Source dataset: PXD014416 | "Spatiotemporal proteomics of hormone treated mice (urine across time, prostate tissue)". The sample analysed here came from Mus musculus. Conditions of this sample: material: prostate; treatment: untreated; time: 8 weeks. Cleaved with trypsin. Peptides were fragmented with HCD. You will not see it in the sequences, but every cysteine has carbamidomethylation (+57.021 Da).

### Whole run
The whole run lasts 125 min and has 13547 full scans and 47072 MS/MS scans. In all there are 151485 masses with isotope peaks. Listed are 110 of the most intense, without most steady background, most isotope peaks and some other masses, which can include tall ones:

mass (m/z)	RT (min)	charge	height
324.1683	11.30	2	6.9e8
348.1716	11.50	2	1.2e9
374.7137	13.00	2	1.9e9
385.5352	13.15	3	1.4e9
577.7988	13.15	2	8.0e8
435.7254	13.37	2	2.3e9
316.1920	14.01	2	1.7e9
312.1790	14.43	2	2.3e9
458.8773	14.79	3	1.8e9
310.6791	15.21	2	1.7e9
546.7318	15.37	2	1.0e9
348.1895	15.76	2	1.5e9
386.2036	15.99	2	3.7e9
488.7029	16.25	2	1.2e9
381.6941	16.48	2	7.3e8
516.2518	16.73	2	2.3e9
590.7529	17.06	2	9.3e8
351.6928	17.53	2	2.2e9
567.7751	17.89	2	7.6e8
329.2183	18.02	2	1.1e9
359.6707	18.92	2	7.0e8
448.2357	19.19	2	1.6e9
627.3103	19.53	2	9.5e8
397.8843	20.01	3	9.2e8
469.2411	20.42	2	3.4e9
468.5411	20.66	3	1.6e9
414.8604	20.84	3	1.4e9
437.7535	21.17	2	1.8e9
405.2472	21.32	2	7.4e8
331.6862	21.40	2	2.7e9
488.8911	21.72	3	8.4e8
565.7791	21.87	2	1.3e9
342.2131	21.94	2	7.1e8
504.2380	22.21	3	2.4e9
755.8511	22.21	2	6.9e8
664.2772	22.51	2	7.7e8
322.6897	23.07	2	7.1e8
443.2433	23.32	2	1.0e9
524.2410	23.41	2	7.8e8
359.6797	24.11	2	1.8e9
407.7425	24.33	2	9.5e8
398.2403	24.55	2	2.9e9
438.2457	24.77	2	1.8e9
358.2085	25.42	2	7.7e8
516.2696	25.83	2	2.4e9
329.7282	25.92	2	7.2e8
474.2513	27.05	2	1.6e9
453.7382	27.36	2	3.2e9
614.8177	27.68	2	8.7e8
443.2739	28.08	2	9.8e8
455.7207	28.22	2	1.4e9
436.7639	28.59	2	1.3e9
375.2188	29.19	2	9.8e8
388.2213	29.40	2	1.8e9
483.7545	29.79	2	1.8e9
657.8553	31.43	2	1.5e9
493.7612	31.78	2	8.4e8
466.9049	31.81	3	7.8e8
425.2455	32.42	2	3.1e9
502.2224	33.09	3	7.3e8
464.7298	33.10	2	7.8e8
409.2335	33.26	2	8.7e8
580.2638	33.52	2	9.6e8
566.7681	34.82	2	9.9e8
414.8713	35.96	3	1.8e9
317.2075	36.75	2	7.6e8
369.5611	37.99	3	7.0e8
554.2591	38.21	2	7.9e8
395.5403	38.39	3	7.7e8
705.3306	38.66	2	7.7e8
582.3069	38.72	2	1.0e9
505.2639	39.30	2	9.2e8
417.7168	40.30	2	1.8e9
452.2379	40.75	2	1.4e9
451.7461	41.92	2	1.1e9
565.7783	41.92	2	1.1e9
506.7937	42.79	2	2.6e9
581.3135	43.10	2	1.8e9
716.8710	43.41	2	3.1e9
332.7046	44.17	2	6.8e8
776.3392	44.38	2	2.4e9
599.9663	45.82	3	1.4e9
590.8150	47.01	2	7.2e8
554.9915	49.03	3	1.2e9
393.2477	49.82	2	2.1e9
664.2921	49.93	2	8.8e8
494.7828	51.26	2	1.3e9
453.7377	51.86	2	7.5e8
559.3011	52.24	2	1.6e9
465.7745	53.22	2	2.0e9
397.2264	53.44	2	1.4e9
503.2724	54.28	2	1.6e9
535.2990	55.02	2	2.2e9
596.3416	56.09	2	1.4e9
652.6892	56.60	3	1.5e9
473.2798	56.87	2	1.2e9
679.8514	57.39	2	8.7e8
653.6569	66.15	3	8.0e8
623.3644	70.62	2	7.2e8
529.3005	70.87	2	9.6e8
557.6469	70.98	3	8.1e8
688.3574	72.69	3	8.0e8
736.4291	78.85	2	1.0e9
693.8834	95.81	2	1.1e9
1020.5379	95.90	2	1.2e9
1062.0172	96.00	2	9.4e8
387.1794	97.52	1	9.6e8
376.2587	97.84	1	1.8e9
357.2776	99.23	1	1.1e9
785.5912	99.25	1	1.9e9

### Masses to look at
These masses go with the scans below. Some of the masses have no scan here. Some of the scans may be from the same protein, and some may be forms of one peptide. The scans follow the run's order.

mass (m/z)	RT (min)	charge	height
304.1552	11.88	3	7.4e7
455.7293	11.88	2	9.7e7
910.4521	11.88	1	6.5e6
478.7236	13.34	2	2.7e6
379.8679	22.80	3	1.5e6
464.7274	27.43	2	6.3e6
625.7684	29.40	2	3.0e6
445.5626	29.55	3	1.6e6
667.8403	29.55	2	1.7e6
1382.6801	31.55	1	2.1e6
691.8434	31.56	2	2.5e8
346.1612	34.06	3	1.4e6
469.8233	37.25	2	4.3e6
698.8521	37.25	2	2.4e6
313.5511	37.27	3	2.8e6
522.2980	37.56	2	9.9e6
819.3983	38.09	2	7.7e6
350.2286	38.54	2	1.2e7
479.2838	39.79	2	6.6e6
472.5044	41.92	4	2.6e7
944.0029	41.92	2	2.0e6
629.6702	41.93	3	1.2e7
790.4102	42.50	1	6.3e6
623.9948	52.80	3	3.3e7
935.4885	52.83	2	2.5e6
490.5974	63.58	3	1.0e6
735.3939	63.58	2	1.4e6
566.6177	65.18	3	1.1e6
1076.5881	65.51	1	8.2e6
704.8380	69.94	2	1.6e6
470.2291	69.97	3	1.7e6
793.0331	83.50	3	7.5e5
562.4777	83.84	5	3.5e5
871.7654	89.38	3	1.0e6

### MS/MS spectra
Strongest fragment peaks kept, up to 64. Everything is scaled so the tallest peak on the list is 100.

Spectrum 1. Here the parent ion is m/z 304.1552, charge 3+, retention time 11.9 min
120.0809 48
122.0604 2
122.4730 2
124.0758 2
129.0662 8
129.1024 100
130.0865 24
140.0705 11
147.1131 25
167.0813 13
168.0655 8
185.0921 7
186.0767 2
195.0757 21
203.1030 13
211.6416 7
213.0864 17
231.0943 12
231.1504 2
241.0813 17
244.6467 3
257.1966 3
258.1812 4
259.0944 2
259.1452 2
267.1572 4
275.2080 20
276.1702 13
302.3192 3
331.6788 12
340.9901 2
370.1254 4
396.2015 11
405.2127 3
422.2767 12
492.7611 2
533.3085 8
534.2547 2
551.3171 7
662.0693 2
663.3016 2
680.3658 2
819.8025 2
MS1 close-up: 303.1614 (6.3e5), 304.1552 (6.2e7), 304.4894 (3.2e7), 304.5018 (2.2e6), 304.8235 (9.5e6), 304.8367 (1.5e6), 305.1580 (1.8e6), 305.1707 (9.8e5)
Sequence: TEEEFKK (confidence 0.99)
Labelled peaks: 129.10 [y1-H2O]; 120.08 [immonium F]; 147.11 [y1]; 130.09 [y1-NH3]; 275.21 [y2]; 213.09 [b2-H2O]; 241.08 [EE-H2O internal]; 203.10 [a2]; 276.17 [FK internal]; 331.68 [y5-H2O++]; 231.09 [b2]; 422.28 [y3]; 396.20 [y6-H2O++]; 533.31 [y4-H2O]; 551.32 [y4]; 211.64 [y3++]; 267.16 [y4-H2O++]; 258.18 [y2-NH3]; 257.20 [y2-H2O]; 405.21 [y6++]; 680.37 [y5]; 534.25 [EEFK internal]; 259.09 [EE internal]

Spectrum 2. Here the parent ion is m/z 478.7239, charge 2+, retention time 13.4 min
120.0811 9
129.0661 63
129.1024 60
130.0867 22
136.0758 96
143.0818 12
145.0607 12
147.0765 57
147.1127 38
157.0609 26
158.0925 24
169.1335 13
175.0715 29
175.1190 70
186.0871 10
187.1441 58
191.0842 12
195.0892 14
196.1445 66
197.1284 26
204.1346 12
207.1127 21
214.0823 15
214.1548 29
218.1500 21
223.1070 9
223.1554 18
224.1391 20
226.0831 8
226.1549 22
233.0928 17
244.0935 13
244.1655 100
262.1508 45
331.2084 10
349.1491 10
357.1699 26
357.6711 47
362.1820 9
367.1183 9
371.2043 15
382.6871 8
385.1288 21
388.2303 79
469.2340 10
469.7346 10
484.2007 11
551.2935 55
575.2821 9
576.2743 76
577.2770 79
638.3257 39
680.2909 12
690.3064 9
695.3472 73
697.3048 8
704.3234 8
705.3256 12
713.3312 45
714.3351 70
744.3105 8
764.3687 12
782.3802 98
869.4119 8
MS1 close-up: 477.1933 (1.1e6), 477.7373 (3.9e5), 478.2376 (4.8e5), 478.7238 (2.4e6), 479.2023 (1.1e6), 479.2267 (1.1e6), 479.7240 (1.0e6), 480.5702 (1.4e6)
Sequence: SSSGSYGGVR (confidence 0.99)
Labelled peaks: 782.38 [y8]; 136.08 [immonium Y]; 388.23 [y4]; 695.35 [y7]; 175.12 [y1]; 147.08 [a2]; 551.29 [y5]; 638.33 [y6]; 175.07 [b2]; 157.06 [b2-H2O]; 158.09 [y1-NH3]; 371.20 [y4-NH3]; 244.09 [b3-H2O]; 764.37 [y8-H2O]; 331.21 [y3]; 382.69 [y8-H2O++]; 869.41 [y9]

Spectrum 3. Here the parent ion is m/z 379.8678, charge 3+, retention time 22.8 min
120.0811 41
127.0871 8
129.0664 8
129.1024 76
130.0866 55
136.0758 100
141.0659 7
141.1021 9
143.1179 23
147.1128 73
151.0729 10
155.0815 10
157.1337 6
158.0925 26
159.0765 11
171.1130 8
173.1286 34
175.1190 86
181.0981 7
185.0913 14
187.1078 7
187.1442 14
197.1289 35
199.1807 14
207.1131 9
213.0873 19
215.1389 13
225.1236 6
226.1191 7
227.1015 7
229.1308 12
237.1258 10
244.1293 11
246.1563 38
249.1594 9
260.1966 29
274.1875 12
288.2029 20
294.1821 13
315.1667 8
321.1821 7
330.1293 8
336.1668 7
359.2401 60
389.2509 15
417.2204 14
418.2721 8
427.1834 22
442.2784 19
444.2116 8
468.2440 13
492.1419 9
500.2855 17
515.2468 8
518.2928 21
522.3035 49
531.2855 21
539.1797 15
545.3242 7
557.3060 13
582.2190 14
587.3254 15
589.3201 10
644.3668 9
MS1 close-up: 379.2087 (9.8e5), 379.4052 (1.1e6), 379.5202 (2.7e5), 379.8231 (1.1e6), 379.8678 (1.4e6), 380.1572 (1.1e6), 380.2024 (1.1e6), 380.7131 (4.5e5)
Sequence: KDAEATYLAR (confidence 0.99)
Labelled peaks: 136.08 [immonium Y]; 175.12 [y1]; 359.24 [y3]; 522.30 [y4]; 246.16 [y2]; 158.09 [y1-NH3]; 427.18 [b4-NH3]; 229.13 [y2-NH3]; 244.13 [b2]; 315.17 [b3]; 444.21 [b4]; 515.25 [b5]; 227.10 [b2-NH3]; 226.12 [b2-H2O]

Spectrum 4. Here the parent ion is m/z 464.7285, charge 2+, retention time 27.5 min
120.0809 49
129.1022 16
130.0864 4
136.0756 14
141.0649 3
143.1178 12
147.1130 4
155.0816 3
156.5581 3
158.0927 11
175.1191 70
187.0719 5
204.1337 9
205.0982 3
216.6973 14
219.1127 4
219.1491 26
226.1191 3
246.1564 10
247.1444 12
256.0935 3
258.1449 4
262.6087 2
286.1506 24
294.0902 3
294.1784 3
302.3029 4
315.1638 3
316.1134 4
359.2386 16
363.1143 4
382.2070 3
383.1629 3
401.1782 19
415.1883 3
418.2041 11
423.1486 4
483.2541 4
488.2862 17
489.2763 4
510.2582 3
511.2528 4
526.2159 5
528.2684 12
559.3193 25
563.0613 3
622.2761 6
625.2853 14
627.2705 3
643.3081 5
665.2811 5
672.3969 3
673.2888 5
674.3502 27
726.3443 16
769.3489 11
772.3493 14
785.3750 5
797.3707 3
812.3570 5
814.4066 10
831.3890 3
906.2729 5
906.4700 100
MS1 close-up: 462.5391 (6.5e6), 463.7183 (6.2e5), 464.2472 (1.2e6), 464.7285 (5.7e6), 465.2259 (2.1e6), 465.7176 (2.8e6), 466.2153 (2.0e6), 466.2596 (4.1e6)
Sequence: unknown

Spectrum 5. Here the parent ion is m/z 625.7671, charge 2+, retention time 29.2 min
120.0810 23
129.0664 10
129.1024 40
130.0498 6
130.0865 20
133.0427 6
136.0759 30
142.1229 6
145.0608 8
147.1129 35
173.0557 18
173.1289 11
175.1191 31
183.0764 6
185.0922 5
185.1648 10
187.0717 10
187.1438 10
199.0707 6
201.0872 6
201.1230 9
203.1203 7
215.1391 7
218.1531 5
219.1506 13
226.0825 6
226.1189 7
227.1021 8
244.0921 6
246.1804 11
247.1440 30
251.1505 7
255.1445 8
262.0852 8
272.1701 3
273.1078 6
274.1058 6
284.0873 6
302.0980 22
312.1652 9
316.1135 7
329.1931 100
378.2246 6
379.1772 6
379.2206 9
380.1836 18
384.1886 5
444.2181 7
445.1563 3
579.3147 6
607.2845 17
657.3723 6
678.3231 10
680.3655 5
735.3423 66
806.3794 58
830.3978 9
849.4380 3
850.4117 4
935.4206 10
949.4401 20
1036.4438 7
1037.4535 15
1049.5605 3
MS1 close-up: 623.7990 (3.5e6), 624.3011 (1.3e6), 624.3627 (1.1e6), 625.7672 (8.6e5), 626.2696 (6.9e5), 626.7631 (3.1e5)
Sequence: no reliable match

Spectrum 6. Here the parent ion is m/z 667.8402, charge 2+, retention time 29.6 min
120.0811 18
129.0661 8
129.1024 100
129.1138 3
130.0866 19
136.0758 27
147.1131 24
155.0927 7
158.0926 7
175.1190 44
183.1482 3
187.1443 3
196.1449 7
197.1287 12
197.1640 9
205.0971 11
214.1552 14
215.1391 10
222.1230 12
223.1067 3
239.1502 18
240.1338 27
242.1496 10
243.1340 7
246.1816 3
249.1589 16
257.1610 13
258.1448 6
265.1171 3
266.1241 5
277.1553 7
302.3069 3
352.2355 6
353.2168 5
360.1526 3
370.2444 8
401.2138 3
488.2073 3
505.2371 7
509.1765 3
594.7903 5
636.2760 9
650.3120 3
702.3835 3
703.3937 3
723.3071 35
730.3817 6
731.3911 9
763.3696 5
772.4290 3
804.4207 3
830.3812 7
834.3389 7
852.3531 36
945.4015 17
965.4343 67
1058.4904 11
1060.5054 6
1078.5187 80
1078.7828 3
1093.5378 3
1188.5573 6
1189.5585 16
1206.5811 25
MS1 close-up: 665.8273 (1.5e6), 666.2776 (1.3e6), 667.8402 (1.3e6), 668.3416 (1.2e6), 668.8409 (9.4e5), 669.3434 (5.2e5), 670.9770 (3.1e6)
Sequence: KQILESMQSDR (confidence 0.99)
Labelled peaks: 1078.52 [y9]; 965.43 [y8]; 175.12 [y1]; 852.35 [y7]; 723.31 [y6]; 240.13 [b2-NH3]; 1206.58 [y10]; 239.15 [b2-H2O]; 1189.56 [y10-NH3]; 214.16 [QI-CO internal]; 257.16 [b2]; 242.15 [QI internal]; 215.14 [LE-CO internal]; 636.28 [y5]; 370.24 [b3]; 834.34 [y7-H2O]; 243.13 [LE internal]; 505.24 [y4]; 158.09 [y1-NH3]; 352.24 [b3-H2O]; 1060.51 [y9-H2O]; 1188.56 [y10-H2O]; 594.79 [y10-H2O++]; 353.22 [b3-NH3]; 360.15 [y3-NH3]; 129.11 [immonium R]; 488.21 [y4-NH3]

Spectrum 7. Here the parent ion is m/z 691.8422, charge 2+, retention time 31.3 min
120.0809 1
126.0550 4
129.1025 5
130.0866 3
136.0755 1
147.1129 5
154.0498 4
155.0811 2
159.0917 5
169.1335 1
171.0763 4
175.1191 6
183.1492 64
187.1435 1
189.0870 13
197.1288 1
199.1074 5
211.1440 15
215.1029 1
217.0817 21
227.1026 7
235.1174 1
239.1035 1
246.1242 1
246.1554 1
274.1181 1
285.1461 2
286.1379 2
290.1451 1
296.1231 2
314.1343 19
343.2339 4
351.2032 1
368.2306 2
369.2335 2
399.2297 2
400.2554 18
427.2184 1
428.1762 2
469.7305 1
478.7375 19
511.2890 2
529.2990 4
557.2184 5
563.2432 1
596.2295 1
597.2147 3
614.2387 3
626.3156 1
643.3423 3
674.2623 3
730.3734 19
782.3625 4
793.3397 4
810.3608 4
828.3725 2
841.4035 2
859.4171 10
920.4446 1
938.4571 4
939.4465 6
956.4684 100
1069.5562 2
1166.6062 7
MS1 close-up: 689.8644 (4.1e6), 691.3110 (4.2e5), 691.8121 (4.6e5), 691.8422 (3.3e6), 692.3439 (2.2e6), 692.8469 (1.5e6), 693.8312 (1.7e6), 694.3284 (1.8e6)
Sequence: SEPIPESNEGPVK (confidence 0.99)
Labelled peaks: 956.47 [y9]; 183.15 [PI-CO internal]; 217.08 [b2]; 730.37 [y7]; 314.13 [b3]; 478.74 [y9++]; 400.26 [y4]; 211.14 [PI internal]; 189.09 [a2]; 859.42 [y8]; 227.10 [EP internal]; 1166.61 [y11]; 939.45 [y9-NH3]; 147.11 [y1]; 129.10 [y1-H2O]; 557.22 [PESNE internal]; 199.11 [EP-CO internal]; 529.30 [y5]; 938.46 [y9-H2O]; 343.23 [y3]; 643.34 [y6]; 614.24 [PESNEG internal]; 130.09 [y1-NH3]; 296.12 [b3-H2O]; 1069.56 [y10]; 286.14 [a3]; 155.08 [GP internal]; 511.29 [y5-H2O]; 428.18 [PESN internal]; 841.40 [y8-H2O]; 469.73 [y9-H2O++]; 169.13 [PV-CO internal]; 626.32 [y6-NH3]; 427.22 [b4]; 197.13 [PV internal]

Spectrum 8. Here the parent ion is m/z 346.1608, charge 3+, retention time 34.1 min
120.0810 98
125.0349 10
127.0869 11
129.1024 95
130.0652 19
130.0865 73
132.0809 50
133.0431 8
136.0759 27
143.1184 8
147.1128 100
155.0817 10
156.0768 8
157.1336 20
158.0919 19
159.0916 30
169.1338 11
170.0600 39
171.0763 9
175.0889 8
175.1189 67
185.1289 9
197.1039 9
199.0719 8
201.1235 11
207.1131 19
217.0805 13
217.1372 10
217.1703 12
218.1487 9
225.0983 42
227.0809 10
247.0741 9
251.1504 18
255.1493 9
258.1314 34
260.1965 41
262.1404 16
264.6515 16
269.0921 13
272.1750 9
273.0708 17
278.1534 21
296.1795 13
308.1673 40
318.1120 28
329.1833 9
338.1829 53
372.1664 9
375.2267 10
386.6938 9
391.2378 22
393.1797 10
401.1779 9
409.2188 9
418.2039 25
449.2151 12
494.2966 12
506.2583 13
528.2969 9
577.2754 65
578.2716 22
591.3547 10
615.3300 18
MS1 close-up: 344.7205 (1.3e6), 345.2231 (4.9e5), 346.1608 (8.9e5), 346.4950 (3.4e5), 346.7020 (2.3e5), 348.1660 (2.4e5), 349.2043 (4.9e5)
Sequence: NCFSHLMK (confidence 0.99)
Labelled peaks: 147.11 [y1]; 120.08 [immonium F]; 129.10 [y1-H2O]; 130.09 [y1-NH3]; 338.18 [SHL internal]; 308.17 [y5++]; 391.24 [y3]; 278.15 [y2]; 615.33 [y5]; 264.65 [y4++]; 372.17 [FSH internal]; 528.30 [y4]; 133.04 [immonium C(cam)]

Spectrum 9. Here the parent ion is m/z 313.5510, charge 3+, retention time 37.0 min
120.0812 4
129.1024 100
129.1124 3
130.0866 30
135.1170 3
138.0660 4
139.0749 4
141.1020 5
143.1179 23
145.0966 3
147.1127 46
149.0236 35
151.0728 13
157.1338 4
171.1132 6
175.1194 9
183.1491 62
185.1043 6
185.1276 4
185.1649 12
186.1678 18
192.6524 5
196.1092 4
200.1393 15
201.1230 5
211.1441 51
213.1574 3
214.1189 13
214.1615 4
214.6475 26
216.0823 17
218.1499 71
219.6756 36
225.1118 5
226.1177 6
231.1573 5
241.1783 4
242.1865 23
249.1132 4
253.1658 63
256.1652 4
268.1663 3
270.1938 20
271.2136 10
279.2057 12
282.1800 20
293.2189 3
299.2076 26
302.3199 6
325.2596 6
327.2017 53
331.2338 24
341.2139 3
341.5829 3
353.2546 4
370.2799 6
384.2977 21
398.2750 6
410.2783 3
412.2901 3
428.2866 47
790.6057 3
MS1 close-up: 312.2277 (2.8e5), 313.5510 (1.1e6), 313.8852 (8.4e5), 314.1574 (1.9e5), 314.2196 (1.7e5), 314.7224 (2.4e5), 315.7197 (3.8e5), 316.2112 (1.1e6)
Sequence: LKGIVPLAK (confidence 0.99)
Labelled peaks: 129.10 [y1-H2O]; 218.15 [y2]; 428.29 [y4]; 147.11 [y1]; 130.09 [y1-NH3]; 214.65 [y4++]; 299.21 [b3]; 331.23 [y3]; 242.19 [b2]; 384.30 [a4]; 282.18 [b3-NH3]; 200.14 [y2-H2O]; 271.21 [a3]; 398.28 [KGIV internal]; 201.12 [y2-NH3]; 141.10 [b3-H2O++]; 412.29 [b4]; 410.28 [y4-H2O]

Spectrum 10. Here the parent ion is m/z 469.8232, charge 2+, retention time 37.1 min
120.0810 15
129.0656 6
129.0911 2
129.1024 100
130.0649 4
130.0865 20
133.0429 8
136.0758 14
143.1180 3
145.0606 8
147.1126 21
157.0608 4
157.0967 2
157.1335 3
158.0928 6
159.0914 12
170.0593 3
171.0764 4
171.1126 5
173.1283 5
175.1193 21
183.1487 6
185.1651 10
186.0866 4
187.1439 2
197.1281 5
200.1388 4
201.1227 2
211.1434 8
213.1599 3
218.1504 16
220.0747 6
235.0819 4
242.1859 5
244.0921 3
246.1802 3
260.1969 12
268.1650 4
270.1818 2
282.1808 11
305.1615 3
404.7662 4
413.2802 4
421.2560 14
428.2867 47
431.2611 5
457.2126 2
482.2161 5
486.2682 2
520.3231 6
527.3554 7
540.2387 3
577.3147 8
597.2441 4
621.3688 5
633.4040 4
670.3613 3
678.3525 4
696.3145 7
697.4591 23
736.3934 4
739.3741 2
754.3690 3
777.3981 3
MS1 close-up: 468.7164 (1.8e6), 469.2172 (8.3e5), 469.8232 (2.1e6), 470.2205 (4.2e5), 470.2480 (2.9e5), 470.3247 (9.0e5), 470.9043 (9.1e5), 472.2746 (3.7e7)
The same neutral mass as scan 9, at another charge and at about the same time. The peaks in common include that scan's b2, y1, y2 and y4.
Sequence: LKGIVPLAK (confidence 0.99)
Labelled peaks: 129.10 [y1-H2O]; 428.29 [y4]; 697.46 [y7]; 147.11 [y1]; 130.09 [y1-NH3]; 218.15 [y2]; 282.18 [b3-NH3]; 527.36 [y5]; 242.19 [b2]; 200.14 [y2-H2O]; 413.28 [y8++]; 404.77 [y8-NH3++]; 270.18 [GIV internal]; 201.12 [y2-NH3]

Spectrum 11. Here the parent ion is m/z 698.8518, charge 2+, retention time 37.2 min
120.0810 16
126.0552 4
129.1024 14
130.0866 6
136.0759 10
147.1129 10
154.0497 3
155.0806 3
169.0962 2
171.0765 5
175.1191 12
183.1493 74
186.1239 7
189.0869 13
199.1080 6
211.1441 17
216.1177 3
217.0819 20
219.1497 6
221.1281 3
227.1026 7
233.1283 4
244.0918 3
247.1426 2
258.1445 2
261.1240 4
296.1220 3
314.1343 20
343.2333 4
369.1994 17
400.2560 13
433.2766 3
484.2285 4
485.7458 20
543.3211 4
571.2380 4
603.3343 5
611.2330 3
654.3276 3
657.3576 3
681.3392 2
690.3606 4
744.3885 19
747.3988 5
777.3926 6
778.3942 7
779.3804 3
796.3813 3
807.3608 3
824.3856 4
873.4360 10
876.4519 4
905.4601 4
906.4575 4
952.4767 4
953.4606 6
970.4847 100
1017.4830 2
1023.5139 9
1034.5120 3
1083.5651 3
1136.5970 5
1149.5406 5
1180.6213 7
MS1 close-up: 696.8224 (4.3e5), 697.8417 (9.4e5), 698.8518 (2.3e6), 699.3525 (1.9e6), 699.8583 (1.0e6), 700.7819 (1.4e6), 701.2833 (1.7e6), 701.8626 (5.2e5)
Relative to scan 7, the neutral mass is about 14.02 Da heavier. Recurring here: scan 7's b2, b3, y1, y3 and y4. Shifted by that mass, divided by the ion's charge: scan 7's y6 to 657.36, y7 to 744.39, y8 to 873.44, y9 to 970.48, y9++ to 485.75.
Sequence: SEPIPESNE[Methyl]GPVK (confidence 0.90)
Labelled peaks: 970.48 [y9]; 183.15 [PI-CO internal]; 217.08 [b2]; 485.75 [y9++]; 314.13 [b3]; 744.39 [y7]; 211.14 [PI internal]; 129.10 [y1-H2O]; 189.09 [a2]; 400.26 [y4]; 147.11 [y1]; 873.44 [y8]; 1180.62 [y11]; 227.10 [EP internal]; 199.11 [EP-CO internal]; 953.46 [y9-NH3]; 130.09 [y1-NH3]; 571.24 [PESNE[Methyl] internal]; 343.23 [y3]; 952.48 [y9-H2O]; 657.36 [y6]; 1083.57 [y10]; 296.12 [b3-H2O]; 155.08 [GP internal]

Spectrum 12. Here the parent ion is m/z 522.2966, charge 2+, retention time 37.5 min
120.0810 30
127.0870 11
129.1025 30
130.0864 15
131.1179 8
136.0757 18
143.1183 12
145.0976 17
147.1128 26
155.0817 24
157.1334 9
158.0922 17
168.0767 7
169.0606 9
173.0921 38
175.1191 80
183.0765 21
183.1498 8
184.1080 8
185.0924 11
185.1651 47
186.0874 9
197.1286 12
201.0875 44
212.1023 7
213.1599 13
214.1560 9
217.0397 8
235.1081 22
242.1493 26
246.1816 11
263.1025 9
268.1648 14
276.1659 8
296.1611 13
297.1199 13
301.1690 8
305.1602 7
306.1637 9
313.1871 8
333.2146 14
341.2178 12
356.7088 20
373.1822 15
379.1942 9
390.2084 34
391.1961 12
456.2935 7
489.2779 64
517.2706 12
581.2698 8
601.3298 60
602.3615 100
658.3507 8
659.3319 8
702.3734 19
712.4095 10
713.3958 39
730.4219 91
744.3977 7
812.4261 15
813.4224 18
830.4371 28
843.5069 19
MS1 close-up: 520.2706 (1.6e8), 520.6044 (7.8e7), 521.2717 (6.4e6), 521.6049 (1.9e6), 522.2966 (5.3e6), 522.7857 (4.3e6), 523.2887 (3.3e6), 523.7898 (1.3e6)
Sequence: EAIQLVNTR (confidence 0.99)
Labelled peaks: 602.36 [y5]; 730.42 [y6]; 175.12 [y1]; 489.28 [y4]; 185.17 [LV-CO internal]; 201.09 [b2]; 713.40 [y6-NH3]; 173.09 [a2]; 390.21 [y3]; 242.15 [IQ internal]; 183.08 [b2-H2O]; 356.71 [y6-H2O++]; 843.51 [y7]; 158.09 [y1-NH3]; 373.18 [y3-NH3]; 296.16 [b3-H2O]; 213.16 [LV internal]; 341.22 [QLV internal]; 712.41 [y6-H2O]; 214.16 [IQ-CO internal]; 276.17 [y2]; 313.19 [AIQ internal]

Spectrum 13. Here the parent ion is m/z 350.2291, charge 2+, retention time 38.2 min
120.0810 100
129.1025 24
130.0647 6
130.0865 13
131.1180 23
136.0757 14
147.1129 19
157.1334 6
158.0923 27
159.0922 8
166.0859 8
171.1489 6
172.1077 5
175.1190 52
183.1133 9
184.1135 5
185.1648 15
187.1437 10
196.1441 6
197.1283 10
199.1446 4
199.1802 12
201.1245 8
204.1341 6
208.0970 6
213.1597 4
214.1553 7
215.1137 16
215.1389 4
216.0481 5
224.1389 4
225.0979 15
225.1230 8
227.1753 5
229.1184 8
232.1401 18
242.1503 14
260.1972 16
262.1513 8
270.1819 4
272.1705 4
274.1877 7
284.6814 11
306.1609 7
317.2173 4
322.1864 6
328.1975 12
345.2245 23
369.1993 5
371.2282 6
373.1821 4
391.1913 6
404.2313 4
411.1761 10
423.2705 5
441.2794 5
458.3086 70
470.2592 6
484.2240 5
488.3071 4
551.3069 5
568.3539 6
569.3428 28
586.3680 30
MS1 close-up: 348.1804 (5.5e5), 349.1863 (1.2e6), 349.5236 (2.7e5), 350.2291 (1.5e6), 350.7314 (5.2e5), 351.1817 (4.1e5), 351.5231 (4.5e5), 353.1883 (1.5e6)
Sequence: LAGLIGR (confidence 0.40); or LAGLLGR (confidence 0.40); or IGAALVR (confidence 0.05); or LAGLGLR (confidence 0.05)
Labelled peaks for the leading candidate: 458.31 [y4]; 175.12 [y1]; 586.37 [y6]; 569.34 [y6-NH3]; 158.09 [y1-NH3]; 345.22 [y3]; 232.14 [y2]; 215.11 [y2-NH3]; 242.15 [b3]; 328.20 [y3-NH3]; 214.16 [a3]; 157.13 [a2]; 441.28 [y4-NH3]; 224.14 [b3-H2O]

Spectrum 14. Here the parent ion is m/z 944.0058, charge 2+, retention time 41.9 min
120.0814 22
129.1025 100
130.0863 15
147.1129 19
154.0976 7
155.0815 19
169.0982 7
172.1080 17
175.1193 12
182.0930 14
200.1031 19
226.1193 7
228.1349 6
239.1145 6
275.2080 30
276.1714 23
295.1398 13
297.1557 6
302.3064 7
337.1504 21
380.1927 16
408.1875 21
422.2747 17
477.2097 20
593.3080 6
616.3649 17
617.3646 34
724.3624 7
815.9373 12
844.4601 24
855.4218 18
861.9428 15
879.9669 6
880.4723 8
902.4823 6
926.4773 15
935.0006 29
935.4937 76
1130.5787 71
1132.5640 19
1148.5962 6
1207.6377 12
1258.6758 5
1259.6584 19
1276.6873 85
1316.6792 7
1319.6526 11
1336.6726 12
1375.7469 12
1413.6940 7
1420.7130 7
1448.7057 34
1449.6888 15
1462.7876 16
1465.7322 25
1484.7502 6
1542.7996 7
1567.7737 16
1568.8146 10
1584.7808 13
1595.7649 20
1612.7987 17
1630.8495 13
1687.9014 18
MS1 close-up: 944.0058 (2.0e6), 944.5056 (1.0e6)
Against scan 1, the neutral mass is about 976.55 Da heavier. Shared peaks include scan 1's y1, y2 and y3. Shifted by that mass: scan 1's b2 to 1207.64 (b12 here).
Sequence: QAGPASVPLRTEEEFKK (confidence 0.99)
Labelled peaks: 129.10 [y1-H2O]; 1276.69 [y10]; 935.49 [prec-NH3++]; 1448.71 [b14-NH3]; 275.21 [y2]; 935.00 [prec-H2O++]; 1465.73 [b14]; 844.46 [y15++]; 276.17 [FK internal]; 120.08 [immonium F]; 337.15 [b4-NH3]; 408.19 [b5-NH3]; 1595.76 [b15-NH3]; 147.11 [y1]; 1259.66 [y10-NH3]; 200.10 [b2]; 155.08 [GP internal]; 1687.90 [y15]; 422.27 [y3]; 1612.80 [b15]; 172.11 [a2]; 1462.79 [y12]; 130.09 [y1-NH3]; 861.94 [b16-H2O++]; 182.09 [b2-H2O]; 1630.85 [y14]; 1375.75 [y11]; 815.94 [y14++]; 1336.67 [b13]; 1207.64 [b12]; 1319.65 [b13-NH3]; 880.47 [y16++ isotope]; 169.10 [PA internal]; 226.12 [AGP internal]; 724.36 [b14-H2O++]; 297.16 [AGPA internal]; 879.97 [y16++]; 593.31 [b7-H2O]; 239.11 [b3-H2O]; 1258.68 [y10-H2O]

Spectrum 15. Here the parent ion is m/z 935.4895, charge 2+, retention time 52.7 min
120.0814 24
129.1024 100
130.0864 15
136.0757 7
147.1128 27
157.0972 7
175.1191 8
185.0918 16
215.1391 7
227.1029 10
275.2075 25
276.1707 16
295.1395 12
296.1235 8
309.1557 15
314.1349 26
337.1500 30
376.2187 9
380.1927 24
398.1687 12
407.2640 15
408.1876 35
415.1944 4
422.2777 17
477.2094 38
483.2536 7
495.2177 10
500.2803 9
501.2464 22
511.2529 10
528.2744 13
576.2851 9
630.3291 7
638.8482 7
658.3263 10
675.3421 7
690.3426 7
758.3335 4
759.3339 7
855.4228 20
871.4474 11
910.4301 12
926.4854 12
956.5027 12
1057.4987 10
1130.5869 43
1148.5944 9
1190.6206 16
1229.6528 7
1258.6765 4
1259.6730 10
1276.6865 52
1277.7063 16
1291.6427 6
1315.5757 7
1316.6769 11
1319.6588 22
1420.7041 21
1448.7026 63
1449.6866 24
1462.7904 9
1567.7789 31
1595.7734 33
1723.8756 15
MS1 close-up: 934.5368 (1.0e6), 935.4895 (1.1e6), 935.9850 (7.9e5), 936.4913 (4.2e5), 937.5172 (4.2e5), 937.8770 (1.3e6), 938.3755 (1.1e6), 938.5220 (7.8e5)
Compared with scan 14, the neutral mass is about 17.03 Da lighter. Recurring here: scan 14's y1, y2, y3, y10 and y12. Shifted by that mass: that scan's b12 to 1190.62, b13 to 1319.66, b14 to 1448.70, b15 to 1595.77.
Sequence: [Gln->pyro-Glu]-QAGPASVPLRTEEEFKK (confidence 0.99)
Labelled peaks: 129.10 [y1-H2O]; 1448.70 [b14]; 1276.69 [y10]; 477.21 [b6-H2O]; 408.19 [b5]; 1595.77 [b15]; 1567.78 [a15]; 337.15 [b4]; 147.11 [y1]; 275.21 [y2]; 120.08 [immonium F]; 380.19 [a5]; 1319.66 [b13]; 1420.70 [a14]; 422.28 [y3]; 1190.62 [b12]; 276.17 [FK internal]; 1723.88 [b16]; 130.09 [y1-NH3]; 309.16 [a4]; 926.49 [prec-H2O++]; 495.22 [b6]; 1259.67 [y10-NH3]; 500.28 [LRTE internal]; 1462.79 [y12]; 630.33 [y10-NH3++]; 638.85 [y10++]; 1258.68 [y10-H2O]

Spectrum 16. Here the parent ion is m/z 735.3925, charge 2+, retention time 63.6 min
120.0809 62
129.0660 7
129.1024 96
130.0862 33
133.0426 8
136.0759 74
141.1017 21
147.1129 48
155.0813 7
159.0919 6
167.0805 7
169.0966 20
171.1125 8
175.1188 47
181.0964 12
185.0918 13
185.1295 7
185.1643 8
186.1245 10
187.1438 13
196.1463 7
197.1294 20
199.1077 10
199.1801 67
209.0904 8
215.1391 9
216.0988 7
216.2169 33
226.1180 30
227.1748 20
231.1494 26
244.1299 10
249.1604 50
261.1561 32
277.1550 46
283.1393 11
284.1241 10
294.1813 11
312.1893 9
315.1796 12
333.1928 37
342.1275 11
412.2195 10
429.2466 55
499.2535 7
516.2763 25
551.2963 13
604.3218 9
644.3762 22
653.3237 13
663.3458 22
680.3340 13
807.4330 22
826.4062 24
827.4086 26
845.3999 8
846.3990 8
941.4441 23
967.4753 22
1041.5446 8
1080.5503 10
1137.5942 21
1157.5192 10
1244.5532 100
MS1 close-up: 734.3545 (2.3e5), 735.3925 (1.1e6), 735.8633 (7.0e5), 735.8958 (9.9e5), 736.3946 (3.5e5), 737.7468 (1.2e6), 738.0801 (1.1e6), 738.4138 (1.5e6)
Sequence: KGFPTIYFSPANK (confidence 0.99)
Labelled peaks: 129.10 [y1-H2O]; 136.08 [immonium Y]; 120.08 [immonium F]; 429.25 [y4]; 147.11 [y1]; 333.19 [b3]; 130.09 [y1-NH3]; 261.16 [y2]; 516.28 [y5]; 826.41 [y7]; 807.43 [b7]; 644.38 [b6]; 663.35 [y6]; 1137.59 [y10]; 169.10 [b2-NH3]; 315.18 [b3-H2O]; 283.14 [PAN internal]; 294.18 [PTI-H2O internal]; 412.22 [y4-NH3]; 186.12 [b2]; 244.13 [y2-NH3]; 312.19 [PTI internal]; 1041.54 [b9]; 499.25 [y5-NH3]

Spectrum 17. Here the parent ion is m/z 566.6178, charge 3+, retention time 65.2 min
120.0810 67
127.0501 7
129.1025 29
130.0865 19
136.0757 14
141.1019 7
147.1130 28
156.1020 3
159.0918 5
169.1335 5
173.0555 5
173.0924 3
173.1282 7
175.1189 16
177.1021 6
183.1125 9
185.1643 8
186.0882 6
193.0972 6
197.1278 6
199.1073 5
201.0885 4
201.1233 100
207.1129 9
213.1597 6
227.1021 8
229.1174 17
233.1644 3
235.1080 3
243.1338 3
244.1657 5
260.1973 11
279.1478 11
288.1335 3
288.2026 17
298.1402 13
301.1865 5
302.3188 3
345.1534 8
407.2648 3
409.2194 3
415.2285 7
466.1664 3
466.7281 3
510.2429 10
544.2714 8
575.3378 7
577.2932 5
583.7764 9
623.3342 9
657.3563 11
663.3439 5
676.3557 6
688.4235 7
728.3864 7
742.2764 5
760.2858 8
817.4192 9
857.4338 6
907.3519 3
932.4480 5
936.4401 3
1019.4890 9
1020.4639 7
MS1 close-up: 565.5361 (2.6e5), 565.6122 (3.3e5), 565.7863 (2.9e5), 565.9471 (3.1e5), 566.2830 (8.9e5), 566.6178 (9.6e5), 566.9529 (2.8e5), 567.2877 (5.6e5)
Sequence: FRDLFSDGHSEFLK (confidence 0.90)
Labelled peaks: 120.08 [immonium F]; 129.10 [y1-H2O]; 147.11 [y1]; 130.09 [y1-NH3]; 260.20 [y2]; 510.24 [y9++]; 583.78 [y10++]; 817.42 [y7]; 1019.49 [y9]; 623.33 [y5]; 932.45 [y8]; 466.73 [y8++]; 409.22 [y7++]; 407.26 [y3]

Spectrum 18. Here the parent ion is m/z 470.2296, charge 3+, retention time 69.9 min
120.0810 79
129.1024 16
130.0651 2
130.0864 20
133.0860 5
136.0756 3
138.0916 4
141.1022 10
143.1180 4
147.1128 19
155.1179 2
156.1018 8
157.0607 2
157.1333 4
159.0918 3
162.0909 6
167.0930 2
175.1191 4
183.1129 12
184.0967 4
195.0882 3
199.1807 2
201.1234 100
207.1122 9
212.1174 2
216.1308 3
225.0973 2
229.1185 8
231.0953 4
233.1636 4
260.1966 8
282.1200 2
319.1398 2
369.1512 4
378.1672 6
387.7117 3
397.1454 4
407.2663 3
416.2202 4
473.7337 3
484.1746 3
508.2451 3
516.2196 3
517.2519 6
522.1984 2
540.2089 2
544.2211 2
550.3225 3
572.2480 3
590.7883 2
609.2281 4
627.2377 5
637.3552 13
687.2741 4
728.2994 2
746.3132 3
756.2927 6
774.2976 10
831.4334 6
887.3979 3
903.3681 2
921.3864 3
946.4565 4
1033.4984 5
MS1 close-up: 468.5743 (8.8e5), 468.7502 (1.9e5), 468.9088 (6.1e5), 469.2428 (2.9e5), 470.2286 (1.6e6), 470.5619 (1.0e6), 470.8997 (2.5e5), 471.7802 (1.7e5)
Compared with scan 17, this peptide measures about 289.16 Da lighter. Shared peaks include that scan's y1, y2 and y3.
Sequence: DLFSDGHSE[Methyl]FLK (confidence 0.90)
Labelled peaks: 201.12 [a2]; 120.08 [immonium F]; 130.09 [y1-NH3]; 147.11 [y1]; 129.10 [y1-H2O]; 637.36 [y5]; 229.12 [b2]; 260.20 [y2]; 517.25 [y9++]; 378.17 [SE[Methyl]F internal]; 831.43 [y7]; 1033.50 [y9]; 231.10 [SE[Methyl] internal]; 397.15 [SDGH internal]; 416.22 [y7++]; 946.46 [y8]; 473.73 [y8++]; 387.71 [y6++]; 508.25 [y9-H2O++]; 195.09 [GH internal]; 550.32 [y4]; 407.27 [y3]; 282.12 [GHS internal]; 167.09 [GH-CO internal]; 590.79 [y10++]; 225.10 [HS internal]

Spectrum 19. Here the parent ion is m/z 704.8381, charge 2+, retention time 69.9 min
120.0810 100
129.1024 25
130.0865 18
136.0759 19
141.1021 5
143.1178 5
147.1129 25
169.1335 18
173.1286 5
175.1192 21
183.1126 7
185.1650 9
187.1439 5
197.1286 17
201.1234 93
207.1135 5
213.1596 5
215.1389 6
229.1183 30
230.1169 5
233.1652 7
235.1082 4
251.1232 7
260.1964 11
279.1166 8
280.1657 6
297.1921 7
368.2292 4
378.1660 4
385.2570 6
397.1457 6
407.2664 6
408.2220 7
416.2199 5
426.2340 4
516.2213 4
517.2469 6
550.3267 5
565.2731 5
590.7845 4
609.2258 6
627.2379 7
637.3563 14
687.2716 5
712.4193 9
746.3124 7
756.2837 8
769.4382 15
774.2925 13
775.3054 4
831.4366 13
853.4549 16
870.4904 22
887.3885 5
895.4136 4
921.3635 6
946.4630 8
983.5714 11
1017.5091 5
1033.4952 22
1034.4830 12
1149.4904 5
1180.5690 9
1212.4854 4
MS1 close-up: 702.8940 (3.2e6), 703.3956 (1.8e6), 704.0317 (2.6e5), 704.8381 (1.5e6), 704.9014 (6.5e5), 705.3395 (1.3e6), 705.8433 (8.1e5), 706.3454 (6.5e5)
The same neutral mass as scan 18, in a different charge state and at about the same time. Shared peaks include that scan's y4, y5, y7, y7++, y8, y9, y9++ and y10++.
Sequence: DLFSDGHSE[Methyl]FLK (confidence 0.90)
Labelled peaks: 120.08 [immonium F]; 201.12 [a2]; 229.12 [b2]; 147.11 [y1]; 129.10 [y1-H2O]; 1033.50 [y9]; 130.09 [y1-NH3]; 637.36 [y5]; 831.44 [y7]; 260.20 [y2]; 1180.57 [y10]; 946.46 [y8]; 397.15 [SDGH internal]; 407.27 [y3]; 517.25 [y9++]; 550.33 [y4]; 207.11 [FS-CO internal]; 416.22 [y7++]; 1149.49 [b10]; 590.78 [y10++]; 235.11 [FS internal]; 378.17 [SE[Methyl]F internal]

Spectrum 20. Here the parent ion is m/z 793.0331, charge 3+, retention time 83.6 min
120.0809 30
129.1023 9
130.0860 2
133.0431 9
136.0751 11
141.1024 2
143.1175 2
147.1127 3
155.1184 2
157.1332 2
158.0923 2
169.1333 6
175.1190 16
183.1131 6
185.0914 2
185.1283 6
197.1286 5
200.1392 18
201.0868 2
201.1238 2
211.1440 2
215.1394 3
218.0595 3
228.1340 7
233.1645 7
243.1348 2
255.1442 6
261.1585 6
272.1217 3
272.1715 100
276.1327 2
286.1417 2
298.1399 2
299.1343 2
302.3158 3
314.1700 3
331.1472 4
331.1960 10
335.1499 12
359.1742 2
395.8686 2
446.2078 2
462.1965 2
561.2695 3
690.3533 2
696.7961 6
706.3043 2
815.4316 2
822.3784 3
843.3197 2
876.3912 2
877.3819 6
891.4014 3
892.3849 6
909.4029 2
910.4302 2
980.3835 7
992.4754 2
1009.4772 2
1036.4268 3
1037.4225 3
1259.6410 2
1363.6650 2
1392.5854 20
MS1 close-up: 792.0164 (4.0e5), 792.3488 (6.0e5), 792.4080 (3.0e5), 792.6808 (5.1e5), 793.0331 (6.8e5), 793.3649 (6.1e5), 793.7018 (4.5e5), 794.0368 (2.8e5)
Sequence: NLMAEALEIPVTDHTYEDCR (confidence 0.90)
Labelled peaks: 1392.59 [y11]; 200.14 [a2]; 175.12 [y1]; 335.15 [y2]; 136.08 [immonium Y]; 133.04 [immonium C(cam)]; 980.38 [y7]; 228.13 [b2]; 696.80 [y11++]; 272.12 [AEA internal]; 314.17 [EAL internal]; 359.17 [b3]; 158.09 [y1-NH3]

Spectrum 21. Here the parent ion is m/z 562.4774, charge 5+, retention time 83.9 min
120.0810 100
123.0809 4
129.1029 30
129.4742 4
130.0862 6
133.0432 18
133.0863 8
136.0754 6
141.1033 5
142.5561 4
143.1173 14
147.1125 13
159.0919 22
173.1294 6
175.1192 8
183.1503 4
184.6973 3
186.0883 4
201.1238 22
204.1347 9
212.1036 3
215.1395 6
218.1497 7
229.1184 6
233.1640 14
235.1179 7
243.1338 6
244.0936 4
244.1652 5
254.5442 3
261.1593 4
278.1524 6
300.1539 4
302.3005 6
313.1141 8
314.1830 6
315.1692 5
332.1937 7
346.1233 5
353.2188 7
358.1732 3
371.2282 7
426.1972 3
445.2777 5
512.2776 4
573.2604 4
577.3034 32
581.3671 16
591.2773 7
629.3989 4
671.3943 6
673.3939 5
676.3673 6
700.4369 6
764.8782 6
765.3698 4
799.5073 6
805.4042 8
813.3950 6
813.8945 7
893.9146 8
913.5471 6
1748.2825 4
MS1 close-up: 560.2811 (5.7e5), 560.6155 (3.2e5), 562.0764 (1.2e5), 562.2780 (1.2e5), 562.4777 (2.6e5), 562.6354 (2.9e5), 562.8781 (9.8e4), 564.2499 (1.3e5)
Sequence: FIQDSIFGLCPHMTEDNKDLIQGK via the M+2 peak (confidence 0.55); or FIQDSIFGLCPHMTEDN[Deamidated]KDLIQGK via the M+1 peak (confidence 0.35)
The extra dalton could be deamidation or an isotope peak.
Labelled peaks for the leading candidate: 120.08 [immonium F]; 129.10 [y1-H2O]; 133.04 [immonium C(cam)]; 233.16 [a2]; 147.11 [y1]; 204.13 [y2]; 591.28 [b5]; 813.89 [y14++ isotope]; 332.19 [y3]; 813.40 [y14++]; 314.18 [y3-H2O]; 130.09 [y1-NH3]; 764.88 [y13++]; 445.28 [y4]; 315.17 [y3-NH3]; 673.39 [y6]; 346.12 [TED internal]; 573.26 [b5-H2O]; 261.16 [b2]; 358.17 [DNK internal]

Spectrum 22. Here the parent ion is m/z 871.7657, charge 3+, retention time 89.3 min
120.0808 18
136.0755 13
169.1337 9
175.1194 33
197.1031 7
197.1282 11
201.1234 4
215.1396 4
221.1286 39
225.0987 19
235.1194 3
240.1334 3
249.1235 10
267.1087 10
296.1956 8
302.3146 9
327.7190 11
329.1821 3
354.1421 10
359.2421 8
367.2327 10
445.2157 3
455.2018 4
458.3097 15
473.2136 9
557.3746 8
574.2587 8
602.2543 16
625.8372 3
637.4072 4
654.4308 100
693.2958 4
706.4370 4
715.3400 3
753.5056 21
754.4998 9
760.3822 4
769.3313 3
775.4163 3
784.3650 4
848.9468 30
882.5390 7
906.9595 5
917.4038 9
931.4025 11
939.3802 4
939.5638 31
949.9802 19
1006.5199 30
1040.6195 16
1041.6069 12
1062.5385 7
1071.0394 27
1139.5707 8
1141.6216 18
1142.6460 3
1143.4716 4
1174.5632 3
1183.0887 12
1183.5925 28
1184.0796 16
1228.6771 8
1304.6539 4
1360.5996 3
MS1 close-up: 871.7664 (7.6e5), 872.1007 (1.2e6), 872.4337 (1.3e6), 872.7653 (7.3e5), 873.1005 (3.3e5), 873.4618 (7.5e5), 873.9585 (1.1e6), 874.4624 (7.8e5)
Sequence: not identified

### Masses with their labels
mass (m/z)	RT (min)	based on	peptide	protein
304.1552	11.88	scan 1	TEEEFKK	Pdia3
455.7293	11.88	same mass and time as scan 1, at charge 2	TEEEFKK	Pdia3
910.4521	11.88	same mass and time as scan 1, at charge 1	TEEEFKK	Pdia3
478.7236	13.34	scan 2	SSSGSYGGVR	Krt19 (or a close relative)
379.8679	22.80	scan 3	KDAEATYLAR	Krt19 (or a close relative)
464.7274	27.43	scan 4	unknown	-
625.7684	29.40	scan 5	unknown	-
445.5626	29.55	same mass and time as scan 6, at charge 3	KQILESMQSDR	Golga2
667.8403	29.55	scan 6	KQILESMQSDR	Golga2
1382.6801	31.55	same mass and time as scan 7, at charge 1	SEPIPESNEGPVK	Pdia3
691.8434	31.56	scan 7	SEPIPESNEGPVK	Pdia3
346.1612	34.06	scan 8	NCFSHLMK	Mpi
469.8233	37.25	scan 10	LKGIVPLAK	Pdia3
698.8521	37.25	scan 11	SEPIPESNE[Methyl]GPVK	Pdia3
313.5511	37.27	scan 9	LKGIVPLAK	Pdia3
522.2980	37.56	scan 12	EAIQLVNTR	Aldh18a1
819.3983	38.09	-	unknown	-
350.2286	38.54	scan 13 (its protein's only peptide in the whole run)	LAGLIGR (only a guess)	Bmp7 (or a close relative), if the peptide is right (rests on one peptide)
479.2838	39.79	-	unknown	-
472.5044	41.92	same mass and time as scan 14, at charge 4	QAGPASVPLRTEEEFKK	Pdia3
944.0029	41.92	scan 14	QAGPASVPLRTEEEFKK	Pdia3
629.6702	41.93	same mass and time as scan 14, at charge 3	QAGPASVPLRTEEEFKK	Pdia3
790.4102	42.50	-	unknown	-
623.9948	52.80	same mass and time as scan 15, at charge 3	[Gln->pyro-Glu]-QAGPASVPLRTEEEFKK	Pdia3
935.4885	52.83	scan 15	[Gln->pyro-Glu]-QAGPASVPLRTEEEFKK	Pdia3
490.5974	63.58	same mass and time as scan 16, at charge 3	KGFPTIYFSPANK	Pdia3
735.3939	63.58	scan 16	KGFPTIYFSPANK	Pdia3
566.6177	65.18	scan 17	FRDLFSDGHSEFLK	Pdia3
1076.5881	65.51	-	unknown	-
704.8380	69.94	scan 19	DLFSDGHSE[Methyl]FLK	Pdia3
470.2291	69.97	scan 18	DLFSDGHSE[Methyl]FLK	Pdia3
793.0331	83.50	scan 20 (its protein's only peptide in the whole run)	NLMAEALEIPVTDHTYEDCR	Lpcat2 (rests on one peptide)
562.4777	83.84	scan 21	FIQDSIFGLCPHMTEDNKDLIQGK via the M+2 peak (uncertain)	Pdia3
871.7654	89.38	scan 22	unknown	-

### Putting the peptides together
- Scans 1, 7, 9, 10, 11, 14, 15, 16, 17, 18, 19 and 21: 8 peptides of Protein disulfide-isomerase A3 (Pdia3, P27773). These scans cover residues 74-82, 131-147, 160-173, 235-258, 367-379 and 448-460 of its 505 residues.
- Scans 2 and 3: 2 peptides of Keratin, type I cytoskeletal 19 (Krt19, P19001). These scans cover residues 55-64 and 268-277 of its 403 residues.